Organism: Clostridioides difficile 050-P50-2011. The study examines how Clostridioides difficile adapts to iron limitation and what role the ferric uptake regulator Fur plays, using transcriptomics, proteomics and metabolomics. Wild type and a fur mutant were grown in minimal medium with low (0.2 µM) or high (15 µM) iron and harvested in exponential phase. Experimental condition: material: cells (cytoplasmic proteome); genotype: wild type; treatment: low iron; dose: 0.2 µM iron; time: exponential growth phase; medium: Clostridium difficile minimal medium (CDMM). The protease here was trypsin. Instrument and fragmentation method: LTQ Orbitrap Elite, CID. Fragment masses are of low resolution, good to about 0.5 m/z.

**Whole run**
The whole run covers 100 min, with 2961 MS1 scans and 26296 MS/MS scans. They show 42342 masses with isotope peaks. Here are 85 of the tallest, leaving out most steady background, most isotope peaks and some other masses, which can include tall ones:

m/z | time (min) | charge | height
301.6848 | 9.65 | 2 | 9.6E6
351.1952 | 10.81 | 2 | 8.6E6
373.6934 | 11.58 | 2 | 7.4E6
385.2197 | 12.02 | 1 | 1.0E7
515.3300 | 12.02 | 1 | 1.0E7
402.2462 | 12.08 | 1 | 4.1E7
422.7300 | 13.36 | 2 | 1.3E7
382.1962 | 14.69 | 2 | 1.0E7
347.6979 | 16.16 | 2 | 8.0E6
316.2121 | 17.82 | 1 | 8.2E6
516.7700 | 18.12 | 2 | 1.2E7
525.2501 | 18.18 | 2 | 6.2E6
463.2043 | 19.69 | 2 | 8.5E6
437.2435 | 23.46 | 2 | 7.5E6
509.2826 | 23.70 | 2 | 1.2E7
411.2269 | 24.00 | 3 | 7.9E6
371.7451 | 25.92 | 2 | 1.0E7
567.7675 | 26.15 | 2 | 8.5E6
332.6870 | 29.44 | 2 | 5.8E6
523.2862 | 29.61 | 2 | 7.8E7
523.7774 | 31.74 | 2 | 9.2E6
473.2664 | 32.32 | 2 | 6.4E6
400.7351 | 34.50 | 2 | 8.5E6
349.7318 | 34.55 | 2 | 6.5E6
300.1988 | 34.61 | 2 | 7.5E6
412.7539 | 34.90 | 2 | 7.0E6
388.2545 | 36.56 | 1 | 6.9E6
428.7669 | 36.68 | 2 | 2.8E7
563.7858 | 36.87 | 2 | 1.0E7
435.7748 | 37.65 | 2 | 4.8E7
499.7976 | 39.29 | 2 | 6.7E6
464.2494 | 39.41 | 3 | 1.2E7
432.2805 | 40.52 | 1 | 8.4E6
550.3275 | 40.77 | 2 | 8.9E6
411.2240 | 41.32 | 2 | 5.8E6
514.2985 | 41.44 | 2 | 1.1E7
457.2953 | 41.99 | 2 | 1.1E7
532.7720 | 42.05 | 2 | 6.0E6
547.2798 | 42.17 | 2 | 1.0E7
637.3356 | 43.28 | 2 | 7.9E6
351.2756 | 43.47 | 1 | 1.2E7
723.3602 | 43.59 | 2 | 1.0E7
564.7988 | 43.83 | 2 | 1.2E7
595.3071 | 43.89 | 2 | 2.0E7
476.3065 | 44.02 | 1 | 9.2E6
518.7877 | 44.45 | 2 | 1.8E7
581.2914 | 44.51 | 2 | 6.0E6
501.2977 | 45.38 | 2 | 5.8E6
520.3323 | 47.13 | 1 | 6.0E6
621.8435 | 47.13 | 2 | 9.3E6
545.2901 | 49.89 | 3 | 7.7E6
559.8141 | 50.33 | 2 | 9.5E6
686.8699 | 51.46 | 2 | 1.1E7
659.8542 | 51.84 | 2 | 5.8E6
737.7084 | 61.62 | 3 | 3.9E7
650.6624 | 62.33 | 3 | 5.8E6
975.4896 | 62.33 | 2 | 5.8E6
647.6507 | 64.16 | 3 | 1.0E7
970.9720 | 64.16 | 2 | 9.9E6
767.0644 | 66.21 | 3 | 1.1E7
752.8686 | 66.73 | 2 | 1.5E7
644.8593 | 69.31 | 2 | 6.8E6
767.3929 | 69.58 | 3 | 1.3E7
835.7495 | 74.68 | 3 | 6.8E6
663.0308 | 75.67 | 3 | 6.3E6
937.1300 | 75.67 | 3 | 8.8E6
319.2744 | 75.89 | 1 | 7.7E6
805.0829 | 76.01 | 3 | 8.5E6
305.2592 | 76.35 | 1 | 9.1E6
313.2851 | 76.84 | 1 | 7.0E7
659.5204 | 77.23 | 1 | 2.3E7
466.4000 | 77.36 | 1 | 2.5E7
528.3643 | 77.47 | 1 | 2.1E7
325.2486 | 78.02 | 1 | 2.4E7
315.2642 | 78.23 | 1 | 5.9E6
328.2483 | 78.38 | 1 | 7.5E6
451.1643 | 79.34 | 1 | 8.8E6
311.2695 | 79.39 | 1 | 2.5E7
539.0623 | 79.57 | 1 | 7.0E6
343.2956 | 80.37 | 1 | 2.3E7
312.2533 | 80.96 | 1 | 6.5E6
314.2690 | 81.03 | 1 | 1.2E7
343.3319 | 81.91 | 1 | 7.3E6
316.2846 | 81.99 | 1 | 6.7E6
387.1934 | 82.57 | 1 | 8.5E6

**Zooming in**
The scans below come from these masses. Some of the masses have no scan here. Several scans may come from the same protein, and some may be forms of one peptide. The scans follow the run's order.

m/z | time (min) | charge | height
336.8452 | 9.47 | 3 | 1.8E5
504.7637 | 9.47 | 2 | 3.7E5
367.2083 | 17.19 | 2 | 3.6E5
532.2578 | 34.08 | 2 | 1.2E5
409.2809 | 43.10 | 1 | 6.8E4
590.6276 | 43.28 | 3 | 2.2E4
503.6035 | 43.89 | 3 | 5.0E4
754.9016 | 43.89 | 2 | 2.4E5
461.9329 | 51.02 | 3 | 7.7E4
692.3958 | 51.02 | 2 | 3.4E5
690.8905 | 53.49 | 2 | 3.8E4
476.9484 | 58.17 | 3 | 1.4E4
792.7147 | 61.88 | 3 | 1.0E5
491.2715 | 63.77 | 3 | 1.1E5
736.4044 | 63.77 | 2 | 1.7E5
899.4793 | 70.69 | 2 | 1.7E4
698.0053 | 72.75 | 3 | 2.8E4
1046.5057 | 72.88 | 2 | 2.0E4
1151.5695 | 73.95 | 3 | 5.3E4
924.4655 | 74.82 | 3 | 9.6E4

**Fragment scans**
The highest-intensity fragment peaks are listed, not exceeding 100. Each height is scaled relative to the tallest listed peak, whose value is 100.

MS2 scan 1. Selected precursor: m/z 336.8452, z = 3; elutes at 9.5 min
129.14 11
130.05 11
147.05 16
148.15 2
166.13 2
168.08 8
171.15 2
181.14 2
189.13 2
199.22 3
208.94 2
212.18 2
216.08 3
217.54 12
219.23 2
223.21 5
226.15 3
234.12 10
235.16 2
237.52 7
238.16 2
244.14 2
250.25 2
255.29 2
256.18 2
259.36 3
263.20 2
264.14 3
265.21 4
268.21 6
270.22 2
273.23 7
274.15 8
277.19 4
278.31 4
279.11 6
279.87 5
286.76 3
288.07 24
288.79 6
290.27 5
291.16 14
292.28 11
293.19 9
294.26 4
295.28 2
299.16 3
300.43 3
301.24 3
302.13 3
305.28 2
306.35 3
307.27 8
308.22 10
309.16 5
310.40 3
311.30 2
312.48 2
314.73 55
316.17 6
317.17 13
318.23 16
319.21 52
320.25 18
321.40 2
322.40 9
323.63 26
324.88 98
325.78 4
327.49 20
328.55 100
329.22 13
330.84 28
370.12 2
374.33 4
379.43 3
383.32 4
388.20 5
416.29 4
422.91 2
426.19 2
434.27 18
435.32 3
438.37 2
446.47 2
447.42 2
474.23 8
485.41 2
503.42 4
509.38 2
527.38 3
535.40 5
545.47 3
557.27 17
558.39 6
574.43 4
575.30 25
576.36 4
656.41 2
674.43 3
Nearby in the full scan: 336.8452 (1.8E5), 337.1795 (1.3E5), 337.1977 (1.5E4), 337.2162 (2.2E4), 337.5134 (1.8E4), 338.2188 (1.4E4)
Peak identities:
147.05  y1 +K
234.12  y2 +S
434.27  y4 +VT
217.54  y4^2
535.40  y5 +T
244.14  b2 +DK
474.23  b4 +TE
575.30  b5 +T
288.07  b5^2
129.14  y1-18
130.05  y1-17
318.23  y3-17
557.27  b5-18
328.55  b6-18^2
317.17  a3 or y3-18
435.32  y4 isotope
558.39  b5-18 isotope
576.36  b5 isotope
Suggested sequence: DKTETVTSK
Estimated confidence: 0.99
Alternative assignments: none
Protein: Cell wall binding protein cwp2 (cwp2, Q183M5)

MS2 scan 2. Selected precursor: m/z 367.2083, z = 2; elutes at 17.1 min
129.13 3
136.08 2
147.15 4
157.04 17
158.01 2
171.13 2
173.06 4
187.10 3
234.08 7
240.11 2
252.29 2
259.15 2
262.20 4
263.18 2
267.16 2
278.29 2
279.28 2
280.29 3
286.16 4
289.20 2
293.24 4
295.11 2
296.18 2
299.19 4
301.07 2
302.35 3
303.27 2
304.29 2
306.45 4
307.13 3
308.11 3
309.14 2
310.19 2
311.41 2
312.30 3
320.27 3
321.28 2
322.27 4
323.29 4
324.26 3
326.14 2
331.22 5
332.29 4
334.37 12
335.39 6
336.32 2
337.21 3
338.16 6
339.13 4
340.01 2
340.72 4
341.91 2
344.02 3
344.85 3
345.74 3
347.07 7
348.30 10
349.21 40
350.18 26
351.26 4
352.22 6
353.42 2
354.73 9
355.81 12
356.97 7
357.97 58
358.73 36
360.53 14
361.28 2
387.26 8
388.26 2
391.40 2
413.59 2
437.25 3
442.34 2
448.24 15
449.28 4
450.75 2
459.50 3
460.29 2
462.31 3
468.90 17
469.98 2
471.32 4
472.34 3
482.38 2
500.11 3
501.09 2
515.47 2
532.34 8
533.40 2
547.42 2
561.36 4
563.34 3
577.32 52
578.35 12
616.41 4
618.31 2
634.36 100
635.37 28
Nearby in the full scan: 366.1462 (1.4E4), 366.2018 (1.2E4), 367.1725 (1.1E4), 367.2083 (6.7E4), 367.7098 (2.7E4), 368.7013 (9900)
Peak identities:
147.15  y1 +K
234.08  y2 +S
448.24  y4 +TL
577.32  y5 +E
634.36  y6 +G
157.04  b2 +VG
286.16  b3 +E
357.97  p-18^2
449.28  y4 isotope
578.35  y5 isotope
635.37  y6 isotope
Suggested sequence: VGETLSK
Estimated confidence: 0.99
Alternative assignments: none
Protein: Cell wall binding protein cwp2 (cwp2, Q183M5)

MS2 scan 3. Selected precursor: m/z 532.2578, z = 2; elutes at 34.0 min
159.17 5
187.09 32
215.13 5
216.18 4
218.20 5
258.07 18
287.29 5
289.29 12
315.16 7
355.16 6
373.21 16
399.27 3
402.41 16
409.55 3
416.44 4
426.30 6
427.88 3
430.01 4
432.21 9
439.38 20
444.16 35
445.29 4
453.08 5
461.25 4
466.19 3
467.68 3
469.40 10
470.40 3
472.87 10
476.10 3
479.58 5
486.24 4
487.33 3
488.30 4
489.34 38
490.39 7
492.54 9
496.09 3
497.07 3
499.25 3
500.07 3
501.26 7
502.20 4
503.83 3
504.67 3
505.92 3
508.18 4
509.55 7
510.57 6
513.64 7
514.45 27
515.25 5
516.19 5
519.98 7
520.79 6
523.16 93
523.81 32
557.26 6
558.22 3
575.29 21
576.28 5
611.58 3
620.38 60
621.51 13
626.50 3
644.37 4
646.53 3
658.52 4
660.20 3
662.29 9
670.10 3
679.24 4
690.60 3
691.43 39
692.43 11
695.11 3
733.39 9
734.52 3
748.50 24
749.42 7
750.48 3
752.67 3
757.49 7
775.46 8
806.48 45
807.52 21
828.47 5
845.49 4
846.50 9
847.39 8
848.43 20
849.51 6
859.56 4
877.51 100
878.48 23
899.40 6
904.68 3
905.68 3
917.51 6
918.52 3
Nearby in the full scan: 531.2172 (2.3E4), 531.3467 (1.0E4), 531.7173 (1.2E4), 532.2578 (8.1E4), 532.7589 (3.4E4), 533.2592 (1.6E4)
Peak identities:
218.20  y2 +AK
289.29  y3 +A
402.41  y4 +I
489.34  y5 +S
620.38  y6 +M
691.43  y7 +A
806.48  y8 +D
877.51  y9 +A
439.38  y9^2
187.09  b2 +GE
258.07  b3 +A
373.21  b4 +D
444.16  b5 +A
575.29  b6 +M
662.29  b7 +S
775.46  b8 +I
846.50  b9 +A
917.51  b10 +A
355.16  b4-18
426.30  b5-18
557.26  b6-18
644.37  b7-18
828.47  b9-18
899.40  b10-18
159.17  a2
523.16  p-18^2
445.29  b5 isotope
490.39  y5 isotope
558.22  b6-18 isotope
576.28  b6 isotope
621.51  y6 isotope
692.43  y7 isotope
807.52  y8 isotope
878.48  y9 isotope
918.52  b10 isotope
Suggested sequence: GEADAMSIAAK
Estimated confidence: 0.99
Alternative assignments: none
Protein: Cell wall binding protein cwp2 (cwp2, Q183M5)

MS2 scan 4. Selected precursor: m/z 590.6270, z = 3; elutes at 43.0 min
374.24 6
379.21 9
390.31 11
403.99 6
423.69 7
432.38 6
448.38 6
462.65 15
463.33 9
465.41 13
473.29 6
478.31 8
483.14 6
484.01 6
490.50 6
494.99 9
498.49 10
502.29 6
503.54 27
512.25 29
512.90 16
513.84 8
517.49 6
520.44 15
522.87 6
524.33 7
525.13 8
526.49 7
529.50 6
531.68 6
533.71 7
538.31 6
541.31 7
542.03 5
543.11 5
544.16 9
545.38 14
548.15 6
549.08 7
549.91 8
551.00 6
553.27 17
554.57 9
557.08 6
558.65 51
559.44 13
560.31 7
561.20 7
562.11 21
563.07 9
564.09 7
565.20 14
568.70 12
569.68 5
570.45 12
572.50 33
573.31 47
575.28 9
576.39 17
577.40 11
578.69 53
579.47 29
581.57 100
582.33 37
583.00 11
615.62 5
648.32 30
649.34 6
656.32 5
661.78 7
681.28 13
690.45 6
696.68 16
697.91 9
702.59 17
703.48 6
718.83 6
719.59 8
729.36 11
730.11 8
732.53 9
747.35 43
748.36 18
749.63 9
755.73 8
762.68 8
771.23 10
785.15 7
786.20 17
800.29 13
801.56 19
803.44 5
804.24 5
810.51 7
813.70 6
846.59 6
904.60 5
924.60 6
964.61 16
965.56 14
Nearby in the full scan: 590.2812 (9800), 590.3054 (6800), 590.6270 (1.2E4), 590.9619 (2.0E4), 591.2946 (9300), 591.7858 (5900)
Peak identities:
448.38  y4
648.32  y6 +AE
747.35  y7 +V
846.59  y8 +V
545.38  y10^2 +NE
462.65  b9^2
512.25  b10^2 +V
562.11  b11^2 +V
729.36  y7-18
681.28  b7 or y13^2
649.34  y6 isotope
748.36  y7 isotope
Suggested sequence: GHITNSANEVVAEATEK
Estimated confidence: 0.99
Alternative assignments: none
Protein: Cell wall binding protein cwp2 (cwp2, Q183M5)

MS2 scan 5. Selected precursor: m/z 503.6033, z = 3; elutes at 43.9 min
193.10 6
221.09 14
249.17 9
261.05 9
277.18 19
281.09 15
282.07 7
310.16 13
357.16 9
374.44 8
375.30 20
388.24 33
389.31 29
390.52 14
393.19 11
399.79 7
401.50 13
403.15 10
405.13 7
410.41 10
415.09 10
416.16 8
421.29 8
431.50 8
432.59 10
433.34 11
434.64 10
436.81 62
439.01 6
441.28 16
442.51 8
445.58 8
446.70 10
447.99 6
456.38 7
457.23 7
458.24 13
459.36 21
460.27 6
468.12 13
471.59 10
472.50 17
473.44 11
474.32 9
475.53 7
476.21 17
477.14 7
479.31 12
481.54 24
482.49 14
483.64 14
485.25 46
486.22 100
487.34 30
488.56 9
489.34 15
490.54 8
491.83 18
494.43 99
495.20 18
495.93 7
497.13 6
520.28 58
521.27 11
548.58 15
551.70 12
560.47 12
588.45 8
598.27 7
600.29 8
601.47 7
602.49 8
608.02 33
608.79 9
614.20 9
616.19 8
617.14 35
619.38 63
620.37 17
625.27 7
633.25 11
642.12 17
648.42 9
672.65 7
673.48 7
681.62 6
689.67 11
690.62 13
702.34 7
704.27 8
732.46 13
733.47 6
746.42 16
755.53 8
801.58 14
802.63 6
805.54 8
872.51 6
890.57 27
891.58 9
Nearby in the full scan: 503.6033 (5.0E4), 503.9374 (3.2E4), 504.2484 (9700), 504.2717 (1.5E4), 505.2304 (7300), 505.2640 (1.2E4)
Peak identities:
433.34  y4
520.28  y5 +S
619.38  y6 +V
560.47  y12^2
617.14  y13^2 +I
277.18  b2 +IY
489.34  b4 +IV
732.46  b7 +GGE
410.41  b8^2 +S
890.57  b9 +A
608.02  y13-18^2
872.51  b9-18
436.81  b9-18^2
486.22  b10-18^2
249.17  a2
521.27  y5 isotope
620.37  y6 isotope
733.47  b7 isotope
891.58  b9 isotope
Suggested sequence: IYIVGGESAVSNTAK
Estimated confidence: 0.99
Alternative assignments: none
Protein: Cell wall binding protein cwp2 (cwp2, Q183M5)

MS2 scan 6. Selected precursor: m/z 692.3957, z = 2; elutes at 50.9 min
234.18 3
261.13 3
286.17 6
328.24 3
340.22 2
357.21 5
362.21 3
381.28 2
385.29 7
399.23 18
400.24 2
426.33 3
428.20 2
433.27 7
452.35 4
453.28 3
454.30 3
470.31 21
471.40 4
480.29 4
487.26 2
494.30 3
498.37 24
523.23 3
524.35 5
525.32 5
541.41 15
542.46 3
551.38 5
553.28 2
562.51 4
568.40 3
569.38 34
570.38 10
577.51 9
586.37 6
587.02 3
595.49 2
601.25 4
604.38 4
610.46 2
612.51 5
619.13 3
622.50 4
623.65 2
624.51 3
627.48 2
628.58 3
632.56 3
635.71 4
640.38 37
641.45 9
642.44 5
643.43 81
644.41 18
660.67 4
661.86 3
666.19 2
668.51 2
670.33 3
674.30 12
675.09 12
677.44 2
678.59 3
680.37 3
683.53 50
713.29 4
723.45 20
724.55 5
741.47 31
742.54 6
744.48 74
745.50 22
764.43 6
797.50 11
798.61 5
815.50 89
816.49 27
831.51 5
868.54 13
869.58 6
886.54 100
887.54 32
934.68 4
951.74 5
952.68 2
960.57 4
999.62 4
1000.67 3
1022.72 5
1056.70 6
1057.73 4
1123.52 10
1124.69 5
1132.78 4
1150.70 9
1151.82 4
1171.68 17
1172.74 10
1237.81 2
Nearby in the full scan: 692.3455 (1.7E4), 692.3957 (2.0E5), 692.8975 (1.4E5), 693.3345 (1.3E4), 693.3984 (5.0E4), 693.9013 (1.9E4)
Peak identities:
234.18  y2 +SK
362.21  y3 +Q
433.27  y4 +A
643.43  y6 +PL
744.48  y7 +T
815.50  y8 +A
886.54  y9 +A
999.62  y10 +L
1056.70  y11 +G
1171.68  y12 +D
328.24  b3 +LVD
385.29  b4 +G
498.37  b5 +L
569.38  b6 +A
640.38  b7 +A
741.47  b8 +T
951.74  b10 +PL
1022.72  b11 +A
1150.70  b12 +Q
1237.81  b13 +S
797.50  y8-18
399.23  y8-18^2
868.54  y9-18
577.51  y12-18^2
480.29  b5-18
551.38  b6-18
622.50  b7-18
723.45  b8-18
357.21  a4
470.31  a5
541.41  a6
683.53  p-18^2
570.38  b6 isotope
641.45  b7 isotope
644.41  y6 isotope
724.55  b8-18 isotope
742.54  b8 isotope
745.50  y7 isotope
798.61  y8-18 isotope
816.49  y8 isotope
887.54  y9 isotope
952.68  b10 isotope
1000.67  y10 isotope
1057.73  y11 isotope
1151.82  b12 isotope
1172.74  y12 isotope
Suggested sequence: LVDGLAATPLAQSK
Estimated confidence: 0.99
Alternative assignments: none
Protein: Cell wall binding protein cwp2 (cwp2, Q183M5)

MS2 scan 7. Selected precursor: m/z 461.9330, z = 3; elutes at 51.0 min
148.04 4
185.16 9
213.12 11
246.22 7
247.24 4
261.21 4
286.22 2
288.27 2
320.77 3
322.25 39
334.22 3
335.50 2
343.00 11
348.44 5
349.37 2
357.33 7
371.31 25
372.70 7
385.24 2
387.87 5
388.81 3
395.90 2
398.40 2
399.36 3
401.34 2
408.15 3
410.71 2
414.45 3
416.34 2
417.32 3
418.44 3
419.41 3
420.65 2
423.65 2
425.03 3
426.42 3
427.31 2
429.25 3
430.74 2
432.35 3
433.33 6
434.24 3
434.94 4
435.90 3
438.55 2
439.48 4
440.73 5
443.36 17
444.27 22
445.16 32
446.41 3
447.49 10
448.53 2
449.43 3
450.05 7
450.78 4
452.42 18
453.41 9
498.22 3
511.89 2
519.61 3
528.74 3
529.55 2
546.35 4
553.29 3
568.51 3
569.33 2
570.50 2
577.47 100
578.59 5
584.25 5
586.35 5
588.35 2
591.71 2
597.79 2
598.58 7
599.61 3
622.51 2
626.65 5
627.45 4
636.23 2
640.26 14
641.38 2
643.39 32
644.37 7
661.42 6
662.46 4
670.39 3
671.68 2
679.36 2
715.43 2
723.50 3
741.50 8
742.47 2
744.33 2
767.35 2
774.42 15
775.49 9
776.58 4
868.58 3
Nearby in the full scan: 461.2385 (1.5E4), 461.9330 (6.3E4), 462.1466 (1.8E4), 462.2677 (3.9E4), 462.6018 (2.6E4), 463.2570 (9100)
The same neutral mass as scan 6, at another charge and at about the same time. The peaks in common include that scan's b5, b7, b8, y4 and y6.
Peak identities:
433.33  y4
546.35  y5 +L
643.39  y6 +P
322.25  y6^2
213.12  b2 +LV
498.22  b5 +DGL
640.26  b7 +AA
741.50  b8 +T
371.31  b8^2
577.47  y12-18^2
185.16  a2
641.38  b7 isotope
644.37  y6 isotope
742.47  b8 isotope
Suggested sequence: LVDGLAATPLAQSK
Estimated confidence: 0.99
Alternative assignments: none
Protein: Cell wall binding protein cwp2 (cwp2, Q183M5)

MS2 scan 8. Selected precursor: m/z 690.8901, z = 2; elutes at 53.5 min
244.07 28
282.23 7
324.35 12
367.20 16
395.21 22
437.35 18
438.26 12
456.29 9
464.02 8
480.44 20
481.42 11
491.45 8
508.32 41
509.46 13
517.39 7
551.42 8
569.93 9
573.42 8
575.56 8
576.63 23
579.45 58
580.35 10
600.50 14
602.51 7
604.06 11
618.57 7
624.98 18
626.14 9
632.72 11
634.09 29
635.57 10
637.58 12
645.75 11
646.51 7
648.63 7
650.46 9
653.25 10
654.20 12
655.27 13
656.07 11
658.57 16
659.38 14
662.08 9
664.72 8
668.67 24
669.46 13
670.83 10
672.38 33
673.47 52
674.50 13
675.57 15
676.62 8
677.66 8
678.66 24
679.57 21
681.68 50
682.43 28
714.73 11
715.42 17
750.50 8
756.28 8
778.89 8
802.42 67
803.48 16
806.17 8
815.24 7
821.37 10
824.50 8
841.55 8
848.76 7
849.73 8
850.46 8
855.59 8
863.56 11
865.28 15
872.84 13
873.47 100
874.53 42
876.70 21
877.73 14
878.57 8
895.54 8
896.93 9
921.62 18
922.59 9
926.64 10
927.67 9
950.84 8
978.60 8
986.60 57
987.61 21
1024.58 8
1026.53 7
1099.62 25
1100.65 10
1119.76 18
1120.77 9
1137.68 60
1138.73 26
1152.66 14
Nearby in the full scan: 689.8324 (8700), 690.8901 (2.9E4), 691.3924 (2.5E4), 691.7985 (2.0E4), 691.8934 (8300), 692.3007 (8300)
Peak identities:
244.07  y2 +PK
600.50  y5 +NEI
715.42  y6 +D
802.42  y7 +S
873.47  y8 +A
437.35  y8^2
986.60  y9 +L
1099.62  y10 +L
282.23  b3 +API
395.21  b4 +L
508.32  b5 +L
579.45  b6 +A
895.54  b9 +SDN
1024.58  b10 +E
1137.68  b11 +I
855.59  y8-18
480.44  a5
551.42  a6
681.68  p-18^2
509.46  b5 isotope
580.35  b6 isotope
803.48  y7 isotope
874.53  y8 isotope
987.61  y9 isotope
1100.65  y10 isotope
1138.73  b11 isotope
Suggested sequence: APILLASDNEIPK
Estimated confidence: 0.99
Alternative assignments: none
Protein: Cell wall binding protein cwp2 (cwp2, Q183M5)

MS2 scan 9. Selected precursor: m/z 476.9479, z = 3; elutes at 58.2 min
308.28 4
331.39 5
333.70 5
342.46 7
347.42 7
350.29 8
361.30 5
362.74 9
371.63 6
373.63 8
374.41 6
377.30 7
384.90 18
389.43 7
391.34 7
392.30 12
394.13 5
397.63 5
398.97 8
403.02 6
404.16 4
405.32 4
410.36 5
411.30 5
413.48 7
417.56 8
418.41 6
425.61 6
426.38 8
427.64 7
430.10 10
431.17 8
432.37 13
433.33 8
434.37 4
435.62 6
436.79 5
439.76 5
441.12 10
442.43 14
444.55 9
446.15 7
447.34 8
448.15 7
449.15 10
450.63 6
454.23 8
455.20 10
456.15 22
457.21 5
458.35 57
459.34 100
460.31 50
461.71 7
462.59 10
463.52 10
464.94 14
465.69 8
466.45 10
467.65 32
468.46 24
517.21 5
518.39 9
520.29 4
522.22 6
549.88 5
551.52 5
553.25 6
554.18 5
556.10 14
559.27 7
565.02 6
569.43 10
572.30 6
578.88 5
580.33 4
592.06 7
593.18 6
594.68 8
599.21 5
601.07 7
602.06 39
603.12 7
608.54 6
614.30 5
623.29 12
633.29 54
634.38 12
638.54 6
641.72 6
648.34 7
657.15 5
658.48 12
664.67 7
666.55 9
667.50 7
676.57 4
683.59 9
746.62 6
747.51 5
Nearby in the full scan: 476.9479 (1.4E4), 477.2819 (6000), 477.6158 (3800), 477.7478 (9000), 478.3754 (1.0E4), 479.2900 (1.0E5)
Peak identities:
518.39  y4
633.29  y5 +D
658.48  y11^2
569.43  b5
683.59  b6 +N
634.38  y5 isotope
Suggested sequence: LKIITNIDELEK
Estimated confidence: 0.99
Alternative assignments: none
Protein: Cell wall binding protein cwp2 (cwp2, Q183M5)

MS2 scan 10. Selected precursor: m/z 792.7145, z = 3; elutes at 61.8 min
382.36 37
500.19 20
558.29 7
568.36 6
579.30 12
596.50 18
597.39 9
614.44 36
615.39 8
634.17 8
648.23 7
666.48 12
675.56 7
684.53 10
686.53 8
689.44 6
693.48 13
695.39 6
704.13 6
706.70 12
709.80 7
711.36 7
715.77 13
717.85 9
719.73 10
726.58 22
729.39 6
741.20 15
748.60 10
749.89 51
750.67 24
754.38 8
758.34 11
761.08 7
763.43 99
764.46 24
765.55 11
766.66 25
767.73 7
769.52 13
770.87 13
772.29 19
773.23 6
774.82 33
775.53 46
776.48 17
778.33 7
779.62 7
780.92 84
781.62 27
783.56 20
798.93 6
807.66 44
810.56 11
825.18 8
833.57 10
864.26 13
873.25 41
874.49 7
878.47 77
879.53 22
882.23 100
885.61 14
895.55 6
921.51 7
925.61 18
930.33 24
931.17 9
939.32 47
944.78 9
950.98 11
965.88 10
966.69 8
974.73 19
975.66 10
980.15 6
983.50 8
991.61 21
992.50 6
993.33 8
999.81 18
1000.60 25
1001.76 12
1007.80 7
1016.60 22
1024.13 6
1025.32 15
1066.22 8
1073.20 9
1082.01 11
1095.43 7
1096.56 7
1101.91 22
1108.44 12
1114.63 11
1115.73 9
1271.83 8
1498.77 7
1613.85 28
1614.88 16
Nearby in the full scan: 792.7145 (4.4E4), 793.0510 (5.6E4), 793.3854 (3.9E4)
Peak identities:
579.30  y5
666.48  y6 +S
763.43  y7 +P
382.36  y7^2
878.47  y8 +D
991.61  y9 +L
726.58  y14^2
833.57  y16^2 +VD
882.23  y17^2 +P
939.32  y18^2 +N
974.73  y19^2 +A
1025.32  y20^2 +T
500.19  b5
614.44  b6 +N
711.36  b7 +P
810.56  b8 +V
925.61  b9 +D
1271.83  b13
1498.77  b15 +NL
749.89  b15^2
1613.85  b16 +D
807.66  b16^2
999.81  b20^2
1101.91  b22^2 +GF
1096.56  b11-17
684.53  b14-18^2
693.48  b14^2 or b7-18
615.39  b6 isotope
764.46  y7 isotope
879.53  y8 isotope
992.50  y9 isotope
1614.88  b16 isotope
Suggested sequence: VDLTANPVDSTGTNLDPSAEGFR
Estimated confidence: 0.99
Alternative assignments: none
Protein: Cell wall binding protein cwp2 (cwp2, Q183M5)

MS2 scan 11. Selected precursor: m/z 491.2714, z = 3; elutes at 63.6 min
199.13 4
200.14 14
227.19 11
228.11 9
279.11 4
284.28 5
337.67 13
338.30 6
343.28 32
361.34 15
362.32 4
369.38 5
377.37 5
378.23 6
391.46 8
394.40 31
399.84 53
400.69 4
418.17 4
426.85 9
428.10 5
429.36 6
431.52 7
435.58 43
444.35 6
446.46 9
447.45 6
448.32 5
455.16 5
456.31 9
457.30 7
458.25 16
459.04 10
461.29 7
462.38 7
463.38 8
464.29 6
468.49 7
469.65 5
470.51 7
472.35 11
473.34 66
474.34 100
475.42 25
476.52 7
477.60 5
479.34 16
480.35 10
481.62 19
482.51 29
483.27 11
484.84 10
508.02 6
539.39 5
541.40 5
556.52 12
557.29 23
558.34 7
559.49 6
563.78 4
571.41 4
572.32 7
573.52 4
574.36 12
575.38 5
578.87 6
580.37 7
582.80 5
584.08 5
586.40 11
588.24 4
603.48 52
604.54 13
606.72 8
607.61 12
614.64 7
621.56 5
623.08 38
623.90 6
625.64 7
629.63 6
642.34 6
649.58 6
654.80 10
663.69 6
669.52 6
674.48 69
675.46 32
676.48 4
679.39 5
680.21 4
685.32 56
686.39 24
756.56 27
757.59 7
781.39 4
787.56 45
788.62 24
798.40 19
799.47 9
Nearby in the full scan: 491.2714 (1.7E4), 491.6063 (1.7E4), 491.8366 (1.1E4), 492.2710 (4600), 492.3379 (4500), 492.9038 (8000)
Peak identities:
361.34  y3 +TIK
474.34  y4 +I
603.48  y5 +E
674.48  y6 +A
337.67  y6^2
787.56  y7 +L
394.40  y7^2
623.08  y11^2
458.25  b4
557.29  b5 +V
685.32  b6 +Q
798.40  b7 +L
399.84  b7^2
435.58  b8^2 +A
586.40  y5-17
200.14  a2
343.28  b6^2 or b3
556.52  b10^2 or y10-18^2
362.32  y3 isotope
475.42  y4 isotope
558.34  b5 isotope
604.54  y5 isotope
675.46  y6 isotope
686.39  b6 isotope
788.62  y7 isotope
799.47  b7 isotope
Suggested sequence: NIDDVQLAEITIK
Estimated confidence: 0.99
Alternative assignments: none
Protein: Cell wall binding protein cwp2 (cwp2, Q183M5)

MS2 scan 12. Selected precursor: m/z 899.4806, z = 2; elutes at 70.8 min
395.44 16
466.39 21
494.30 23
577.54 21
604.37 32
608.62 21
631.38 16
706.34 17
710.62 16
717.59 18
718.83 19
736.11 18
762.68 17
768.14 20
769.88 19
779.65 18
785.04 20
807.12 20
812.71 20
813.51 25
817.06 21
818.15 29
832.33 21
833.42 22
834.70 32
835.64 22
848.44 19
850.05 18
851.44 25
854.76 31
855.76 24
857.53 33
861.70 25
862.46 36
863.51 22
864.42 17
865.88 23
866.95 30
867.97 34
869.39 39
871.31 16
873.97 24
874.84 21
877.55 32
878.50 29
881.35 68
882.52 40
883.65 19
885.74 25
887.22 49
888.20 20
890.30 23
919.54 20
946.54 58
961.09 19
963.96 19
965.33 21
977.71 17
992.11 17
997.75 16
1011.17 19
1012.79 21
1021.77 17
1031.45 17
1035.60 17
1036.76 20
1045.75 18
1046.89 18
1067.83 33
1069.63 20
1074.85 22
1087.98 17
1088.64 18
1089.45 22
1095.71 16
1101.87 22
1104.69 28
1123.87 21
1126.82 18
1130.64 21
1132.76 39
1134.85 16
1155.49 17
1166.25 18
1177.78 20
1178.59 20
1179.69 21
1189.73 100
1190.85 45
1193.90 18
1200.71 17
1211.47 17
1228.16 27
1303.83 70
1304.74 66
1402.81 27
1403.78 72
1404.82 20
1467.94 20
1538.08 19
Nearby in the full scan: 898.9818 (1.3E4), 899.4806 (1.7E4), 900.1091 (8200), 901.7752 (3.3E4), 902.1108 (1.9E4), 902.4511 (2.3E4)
Peak identities:
604.37  y6
717.59  y7 +L
946.54  y9 +ND
1132.76  y10 +W
1189.73  y11 +G
1303.83  y12 +N
1402.81  y13 +V
395.44  b4
494.30  b5 +V
608.62  b6 +N
851.44  b8 +GW
1193.90  b11 +NDL
466.39  a5
890.30  p-18^2
1190.85  y11 isotope
1304.74  y12 isotope
Suggested sequence: APIIVNGWNDLSADAIK via the M+1 peak
Estimated confidence: 0.99
Alternative assignments: none
Protein: Cell wall binding protein cwp2 (cwp2, Q183M5)

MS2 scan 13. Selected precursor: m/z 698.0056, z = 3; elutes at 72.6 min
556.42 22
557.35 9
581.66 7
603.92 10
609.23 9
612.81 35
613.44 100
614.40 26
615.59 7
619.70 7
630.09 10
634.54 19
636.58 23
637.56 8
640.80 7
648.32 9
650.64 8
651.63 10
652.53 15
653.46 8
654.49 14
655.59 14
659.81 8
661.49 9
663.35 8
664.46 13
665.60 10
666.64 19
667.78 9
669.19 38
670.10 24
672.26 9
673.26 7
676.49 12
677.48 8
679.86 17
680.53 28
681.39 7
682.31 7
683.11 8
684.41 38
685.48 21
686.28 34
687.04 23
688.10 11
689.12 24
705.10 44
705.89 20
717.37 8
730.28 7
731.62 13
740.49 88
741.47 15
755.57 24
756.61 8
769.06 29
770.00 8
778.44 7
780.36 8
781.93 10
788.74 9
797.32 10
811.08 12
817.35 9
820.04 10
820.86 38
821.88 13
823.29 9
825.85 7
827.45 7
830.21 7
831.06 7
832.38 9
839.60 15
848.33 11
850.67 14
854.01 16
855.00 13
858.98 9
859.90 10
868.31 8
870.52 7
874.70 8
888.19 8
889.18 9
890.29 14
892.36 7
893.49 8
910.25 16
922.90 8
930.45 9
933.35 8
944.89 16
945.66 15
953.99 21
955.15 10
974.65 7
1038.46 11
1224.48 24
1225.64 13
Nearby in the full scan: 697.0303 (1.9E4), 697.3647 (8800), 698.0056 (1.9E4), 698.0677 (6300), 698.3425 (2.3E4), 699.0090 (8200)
Peak identities:
556.42  y6
613.44  y7 +G
684.41  y8 +A
755.57  y9 +A
1038.46  b10
1224.48  b12 +DA
612.81  b12^2
669.19  b13^2 +L
705.10  b14^2 +A
740.49  b15^2 +A
769.06  b16^2 +G
850.67  y18^2 or y10-18
557.35  y6 isotope
614.40  y7 isotope
685.48  y8 isotope
756.61  y9 isotope
1225.64  b12 isotope
Suggested sequence: DGYGNN[Deamidated]GM[Oxidation]LVDALAAGPLAAGK
Estimated confidence: 0.75
Alternative assignments: DGYGN[Deamidated]NGM[Oxidation]LVDALAAGPLAAGK, probability 0.15
The site of the modification is ambiguous.
Protein: Cell wall binding protein cwp2 (cwp2, Q183M5)

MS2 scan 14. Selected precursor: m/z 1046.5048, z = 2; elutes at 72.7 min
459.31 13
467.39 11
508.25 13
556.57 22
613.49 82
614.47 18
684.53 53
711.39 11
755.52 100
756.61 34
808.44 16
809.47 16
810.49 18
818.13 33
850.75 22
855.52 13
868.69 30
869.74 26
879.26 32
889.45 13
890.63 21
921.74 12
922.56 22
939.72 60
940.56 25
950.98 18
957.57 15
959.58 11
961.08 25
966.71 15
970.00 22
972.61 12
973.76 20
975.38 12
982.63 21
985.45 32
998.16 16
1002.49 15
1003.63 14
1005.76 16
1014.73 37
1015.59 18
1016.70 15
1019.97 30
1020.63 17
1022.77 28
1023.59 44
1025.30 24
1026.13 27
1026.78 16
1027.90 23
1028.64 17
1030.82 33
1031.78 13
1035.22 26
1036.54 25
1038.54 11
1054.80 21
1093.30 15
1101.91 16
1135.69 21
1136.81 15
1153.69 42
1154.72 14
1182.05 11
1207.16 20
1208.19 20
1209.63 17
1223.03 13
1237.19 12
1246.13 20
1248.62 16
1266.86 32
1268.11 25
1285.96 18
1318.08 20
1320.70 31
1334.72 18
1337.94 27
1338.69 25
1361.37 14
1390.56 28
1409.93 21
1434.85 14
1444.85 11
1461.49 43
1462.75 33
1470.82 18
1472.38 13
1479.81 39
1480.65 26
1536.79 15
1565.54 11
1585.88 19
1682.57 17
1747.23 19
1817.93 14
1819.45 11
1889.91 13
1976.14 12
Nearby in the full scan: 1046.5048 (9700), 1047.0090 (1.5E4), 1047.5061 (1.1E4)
Peak identities:
459.31  y5
556.57  y6 +P
613.49  y7 +G
684.53  y8 +A
755.52  y9 +A
868.69  y10 +L
939.72  y11 +A
1054.80  y12 +D
1266.86  y14 +LV
1470.82  y16 +GM[Oxidation]
1585.88  y17 +N[Deamidated]
879.26  y19^2 +GN
1038.54  b10
1479.81  b15
1536.79  b16 +G
1817.93  b19 +PLA
808.44  b8-18
809.47  b8-17
922.56  b9-17
1020.63  b10-18
1320.70  b13-17
1462.75  b15-17
850.75  y18^2 or y10-18
1153.69  y13 or b11
614.47  y7 isotope
756.61  y9 isotope
940.56  y11 isotope
1480.65  b15 isotope
Suggested sequence: DGYGNN[Deamidated]GM[Oxidation]LVDALAAGPLAAGK
Estimated confidence: 0.90
Alternative assignments: DGYGN[Deamidated]NGM[Oxidation]LVDALAAGPLAAGK, probability 0.05
The site of the modification is ambiguous.
Protein: Cell wall binding protein cwp2 (cwp2, Q183M5)

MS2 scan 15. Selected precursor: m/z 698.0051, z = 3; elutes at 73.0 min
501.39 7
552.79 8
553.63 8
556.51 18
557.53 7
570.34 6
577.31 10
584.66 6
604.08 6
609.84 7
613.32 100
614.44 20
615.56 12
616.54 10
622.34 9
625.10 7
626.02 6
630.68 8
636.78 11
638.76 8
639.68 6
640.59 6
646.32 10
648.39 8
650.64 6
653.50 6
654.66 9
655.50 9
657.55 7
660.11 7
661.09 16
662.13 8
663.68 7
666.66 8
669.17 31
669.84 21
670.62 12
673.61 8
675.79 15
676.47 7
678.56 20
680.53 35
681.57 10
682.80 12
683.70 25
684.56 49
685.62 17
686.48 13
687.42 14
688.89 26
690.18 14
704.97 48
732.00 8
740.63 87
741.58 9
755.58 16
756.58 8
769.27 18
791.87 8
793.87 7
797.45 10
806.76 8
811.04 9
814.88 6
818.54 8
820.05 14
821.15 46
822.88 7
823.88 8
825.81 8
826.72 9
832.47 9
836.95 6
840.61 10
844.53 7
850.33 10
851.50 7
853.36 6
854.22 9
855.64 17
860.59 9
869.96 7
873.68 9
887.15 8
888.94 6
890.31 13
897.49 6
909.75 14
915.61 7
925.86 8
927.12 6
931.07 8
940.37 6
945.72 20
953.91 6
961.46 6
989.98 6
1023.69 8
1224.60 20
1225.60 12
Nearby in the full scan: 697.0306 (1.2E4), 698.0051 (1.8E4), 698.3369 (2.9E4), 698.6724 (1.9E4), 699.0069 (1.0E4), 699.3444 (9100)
Same neutral mass as scan 14, in a different charge state and at about the same time. Recurring here: scan 14's y6, y8 and y9.
Peak identities:
556.51  y6
684.56  y8 +AG
755.58  y9 +A
622.34  b6
1224.60  b12
669.17  b13^2 +L
704.97  b14^2 +A
740.63  b15^2 +A
909.75  b19^2
577.31  b11^2 or y13^2
557.53  y6 isotope
685.62  y8 isotope
756.58  y9 isotope
1225.60  b12 isotope
Suggested sequence: DGYGNN[Deamidated]GM[Oxidation]LVDALAAGPLAAGK
Estimated confidence: 0.70
Alternative assignments: DGYGN[Deamidated]NGM[Oxidation]LVDALAAGPLAAGK, probability 0.10
The site of the modification is ambiguous.
Protein: Cell wall binding protein cwp2 (cwp2, Q183M5), if the peptide is right

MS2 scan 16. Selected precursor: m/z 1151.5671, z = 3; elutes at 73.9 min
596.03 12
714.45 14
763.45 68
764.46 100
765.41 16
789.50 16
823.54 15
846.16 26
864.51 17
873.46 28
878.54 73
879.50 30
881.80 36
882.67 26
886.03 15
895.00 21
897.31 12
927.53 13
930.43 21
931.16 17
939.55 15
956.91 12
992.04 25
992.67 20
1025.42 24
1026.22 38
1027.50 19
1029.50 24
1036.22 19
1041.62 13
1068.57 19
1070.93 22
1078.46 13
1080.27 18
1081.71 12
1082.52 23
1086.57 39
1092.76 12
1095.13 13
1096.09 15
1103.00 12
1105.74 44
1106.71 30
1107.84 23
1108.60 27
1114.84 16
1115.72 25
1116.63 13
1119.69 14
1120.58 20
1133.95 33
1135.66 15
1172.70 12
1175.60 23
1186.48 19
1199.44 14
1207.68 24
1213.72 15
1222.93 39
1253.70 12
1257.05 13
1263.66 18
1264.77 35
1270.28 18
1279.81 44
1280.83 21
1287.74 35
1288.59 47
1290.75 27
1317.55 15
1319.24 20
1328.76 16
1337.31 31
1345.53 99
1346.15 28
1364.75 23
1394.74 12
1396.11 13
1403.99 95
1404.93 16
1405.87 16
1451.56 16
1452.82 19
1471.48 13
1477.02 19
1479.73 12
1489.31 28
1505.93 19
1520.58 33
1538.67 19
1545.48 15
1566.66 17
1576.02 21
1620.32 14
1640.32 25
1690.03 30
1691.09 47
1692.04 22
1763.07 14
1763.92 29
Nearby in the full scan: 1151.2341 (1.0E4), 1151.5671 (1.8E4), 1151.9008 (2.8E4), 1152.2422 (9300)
Peak identities:
763.45  y7
878.54  y8 +D
1105.74  y10 +NL
1263.66  y12 +GT
1364.75  y13 +T
1763.07  y17
881.80  y17^2
1025.42  y20^2 +TAN
1081.71  y21^2 +L
1317.55  y25^2
1290.75  b12
1576.02  b15 +LTA
1690.03  b16 +N
1095.13  b21^2
1287.74  b25^2
1345.53  b26^2 +D
879.50  y8 isotope
1106.71  y10 isotope
Suggested sequence: TIYVGIGDEKVDLTANPVDSTGTNLDPSAEGFR via the M+1 peak
Estimated confidence: 0.70
Alternative assignments: TIYVGIGDEKVDLTAN[Deamidated]PVDSTGTNLDPSAEGFR, probability 0.15
A deamidated peptide is hard to tell from a heavier isotope of the unmodified one.
Protein: Cell wall binding protein cwp2 (cwp2, Q183M5)

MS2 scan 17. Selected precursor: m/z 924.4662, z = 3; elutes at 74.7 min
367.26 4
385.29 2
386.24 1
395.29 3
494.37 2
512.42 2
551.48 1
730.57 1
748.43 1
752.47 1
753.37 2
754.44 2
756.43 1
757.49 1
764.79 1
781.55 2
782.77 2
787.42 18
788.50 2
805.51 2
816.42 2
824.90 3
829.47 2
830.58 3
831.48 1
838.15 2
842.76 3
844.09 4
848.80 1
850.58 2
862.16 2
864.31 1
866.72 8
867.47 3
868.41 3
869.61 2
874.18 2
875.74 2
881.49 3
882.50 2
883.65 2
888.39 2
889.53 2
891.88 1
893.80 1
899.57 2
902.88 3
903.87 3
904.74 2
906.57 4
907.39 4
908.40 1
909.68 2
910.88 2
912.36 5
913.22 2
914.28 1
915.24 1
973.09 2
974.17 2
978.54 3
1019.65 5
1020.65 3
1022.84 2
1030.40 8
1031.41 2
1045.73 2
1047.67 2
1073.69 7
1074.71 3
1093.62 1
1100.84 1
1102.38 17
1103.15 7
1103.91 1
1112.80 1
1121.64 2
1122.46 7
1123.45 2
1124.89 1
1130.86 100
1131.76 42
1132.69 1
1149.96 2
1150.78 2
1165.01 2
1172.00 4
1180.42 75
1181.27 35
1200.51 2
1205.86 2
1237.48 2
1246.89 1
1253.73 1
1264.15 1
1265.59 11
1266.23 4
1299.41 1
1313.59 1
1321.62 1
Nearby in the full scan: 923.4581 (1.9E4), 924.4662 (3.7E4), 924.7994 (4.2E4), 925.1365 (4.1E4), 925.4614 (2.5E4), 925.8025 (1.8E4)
Peak identities:
866.72  y15^2
973.09  y17^2 +NV
1030.40  y18^2 +N
1102.38  y20^2 +GS
1130.86  y21^2 +G
1180.42  y22^2 +V
787.42  y22^3
1265.59  y24^2 +GI
395.29  b4-18
494.37  b5-18
Suggested sequence: EIGIVGGSNNVSSQIENQLADIDKDR
Estimated confidence: 0.90
Alternative assignments: none
Protein: Cell wall binding protein cwp2 (cwp2, Q183M5)

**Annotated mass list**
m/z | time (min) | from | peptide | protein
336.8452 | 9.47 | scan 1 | DKTETVTSK | cwp2
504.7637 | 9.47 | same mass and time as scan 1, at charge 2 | DKTETVTSK | cwp2
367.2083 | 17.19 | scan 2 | VGETLSK | cwp2
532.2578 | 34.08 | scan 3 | GEADAMSIAAK | cwp2
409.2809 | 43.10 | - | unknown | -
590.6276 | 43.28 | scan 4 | GHITNSANEVVAEATEK | cwp2
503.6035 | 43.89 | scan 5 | IYIVGGESAVSNTAK | cwp2
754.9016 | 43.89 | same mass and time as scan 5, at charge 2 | IYIVGGESAVSNTAK | cwp2
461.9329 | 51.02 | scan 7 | LVDGLAATPLAQSK | cwp2
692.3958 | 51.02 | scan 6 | LVDGLAATPLAQSK | cwp2
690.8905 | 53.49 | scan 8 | APILLASDNEIPK | cwp2
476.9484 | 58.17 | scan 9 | LKIITNIDELEK | cwp2
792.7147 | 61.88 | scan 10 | VDLTANPVDSTGTNLDPSAEGFR | cwp2
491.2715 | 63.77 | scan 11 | NIDDVQLAEITIK | cwp2
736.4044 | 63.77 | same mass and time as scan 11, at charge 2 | NIDDVQLAEITIK | cwp2
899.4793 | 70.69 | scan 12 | APIIVNGWNDLSADAIK via the M+1 peak | cwp2
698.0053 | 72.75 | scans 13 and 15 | DGYGNN[Deamidated]GM[Oxidation]LVDALAAGPLAAGK (site uncertain) | cwp2
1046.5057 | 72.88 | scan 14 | DGYGNN[Deamidated]GM[Oxidation]LVDALAAGPLAAGK (site uncertain) | cwp2
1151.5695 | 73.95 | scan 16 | TIYVGIGDEKVDLTANPVDSTGTNLDPSAEGFR via the M+1 peak (uncertain) | cwp2
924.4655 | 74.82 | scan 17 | EIGIVGGSNNVSSQIENQLADIDKDR | cwp2

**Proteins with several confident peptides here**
- Scans 1, 2, 3, 4, 5, 6, 7, 8, 9, 10, 11, 12, 13, 14, 16 and 17: 14 peptides of Cell wall binding protein cwp2 (cwp2, Q183M5). These scans cover residues 70-88, 107-123, 171-212, 226-238, 356-369, 371-383, 401-415, 457-467, 473-489, 495-520 and 553-574 of its 623 residues. Scan 15 may belong here too.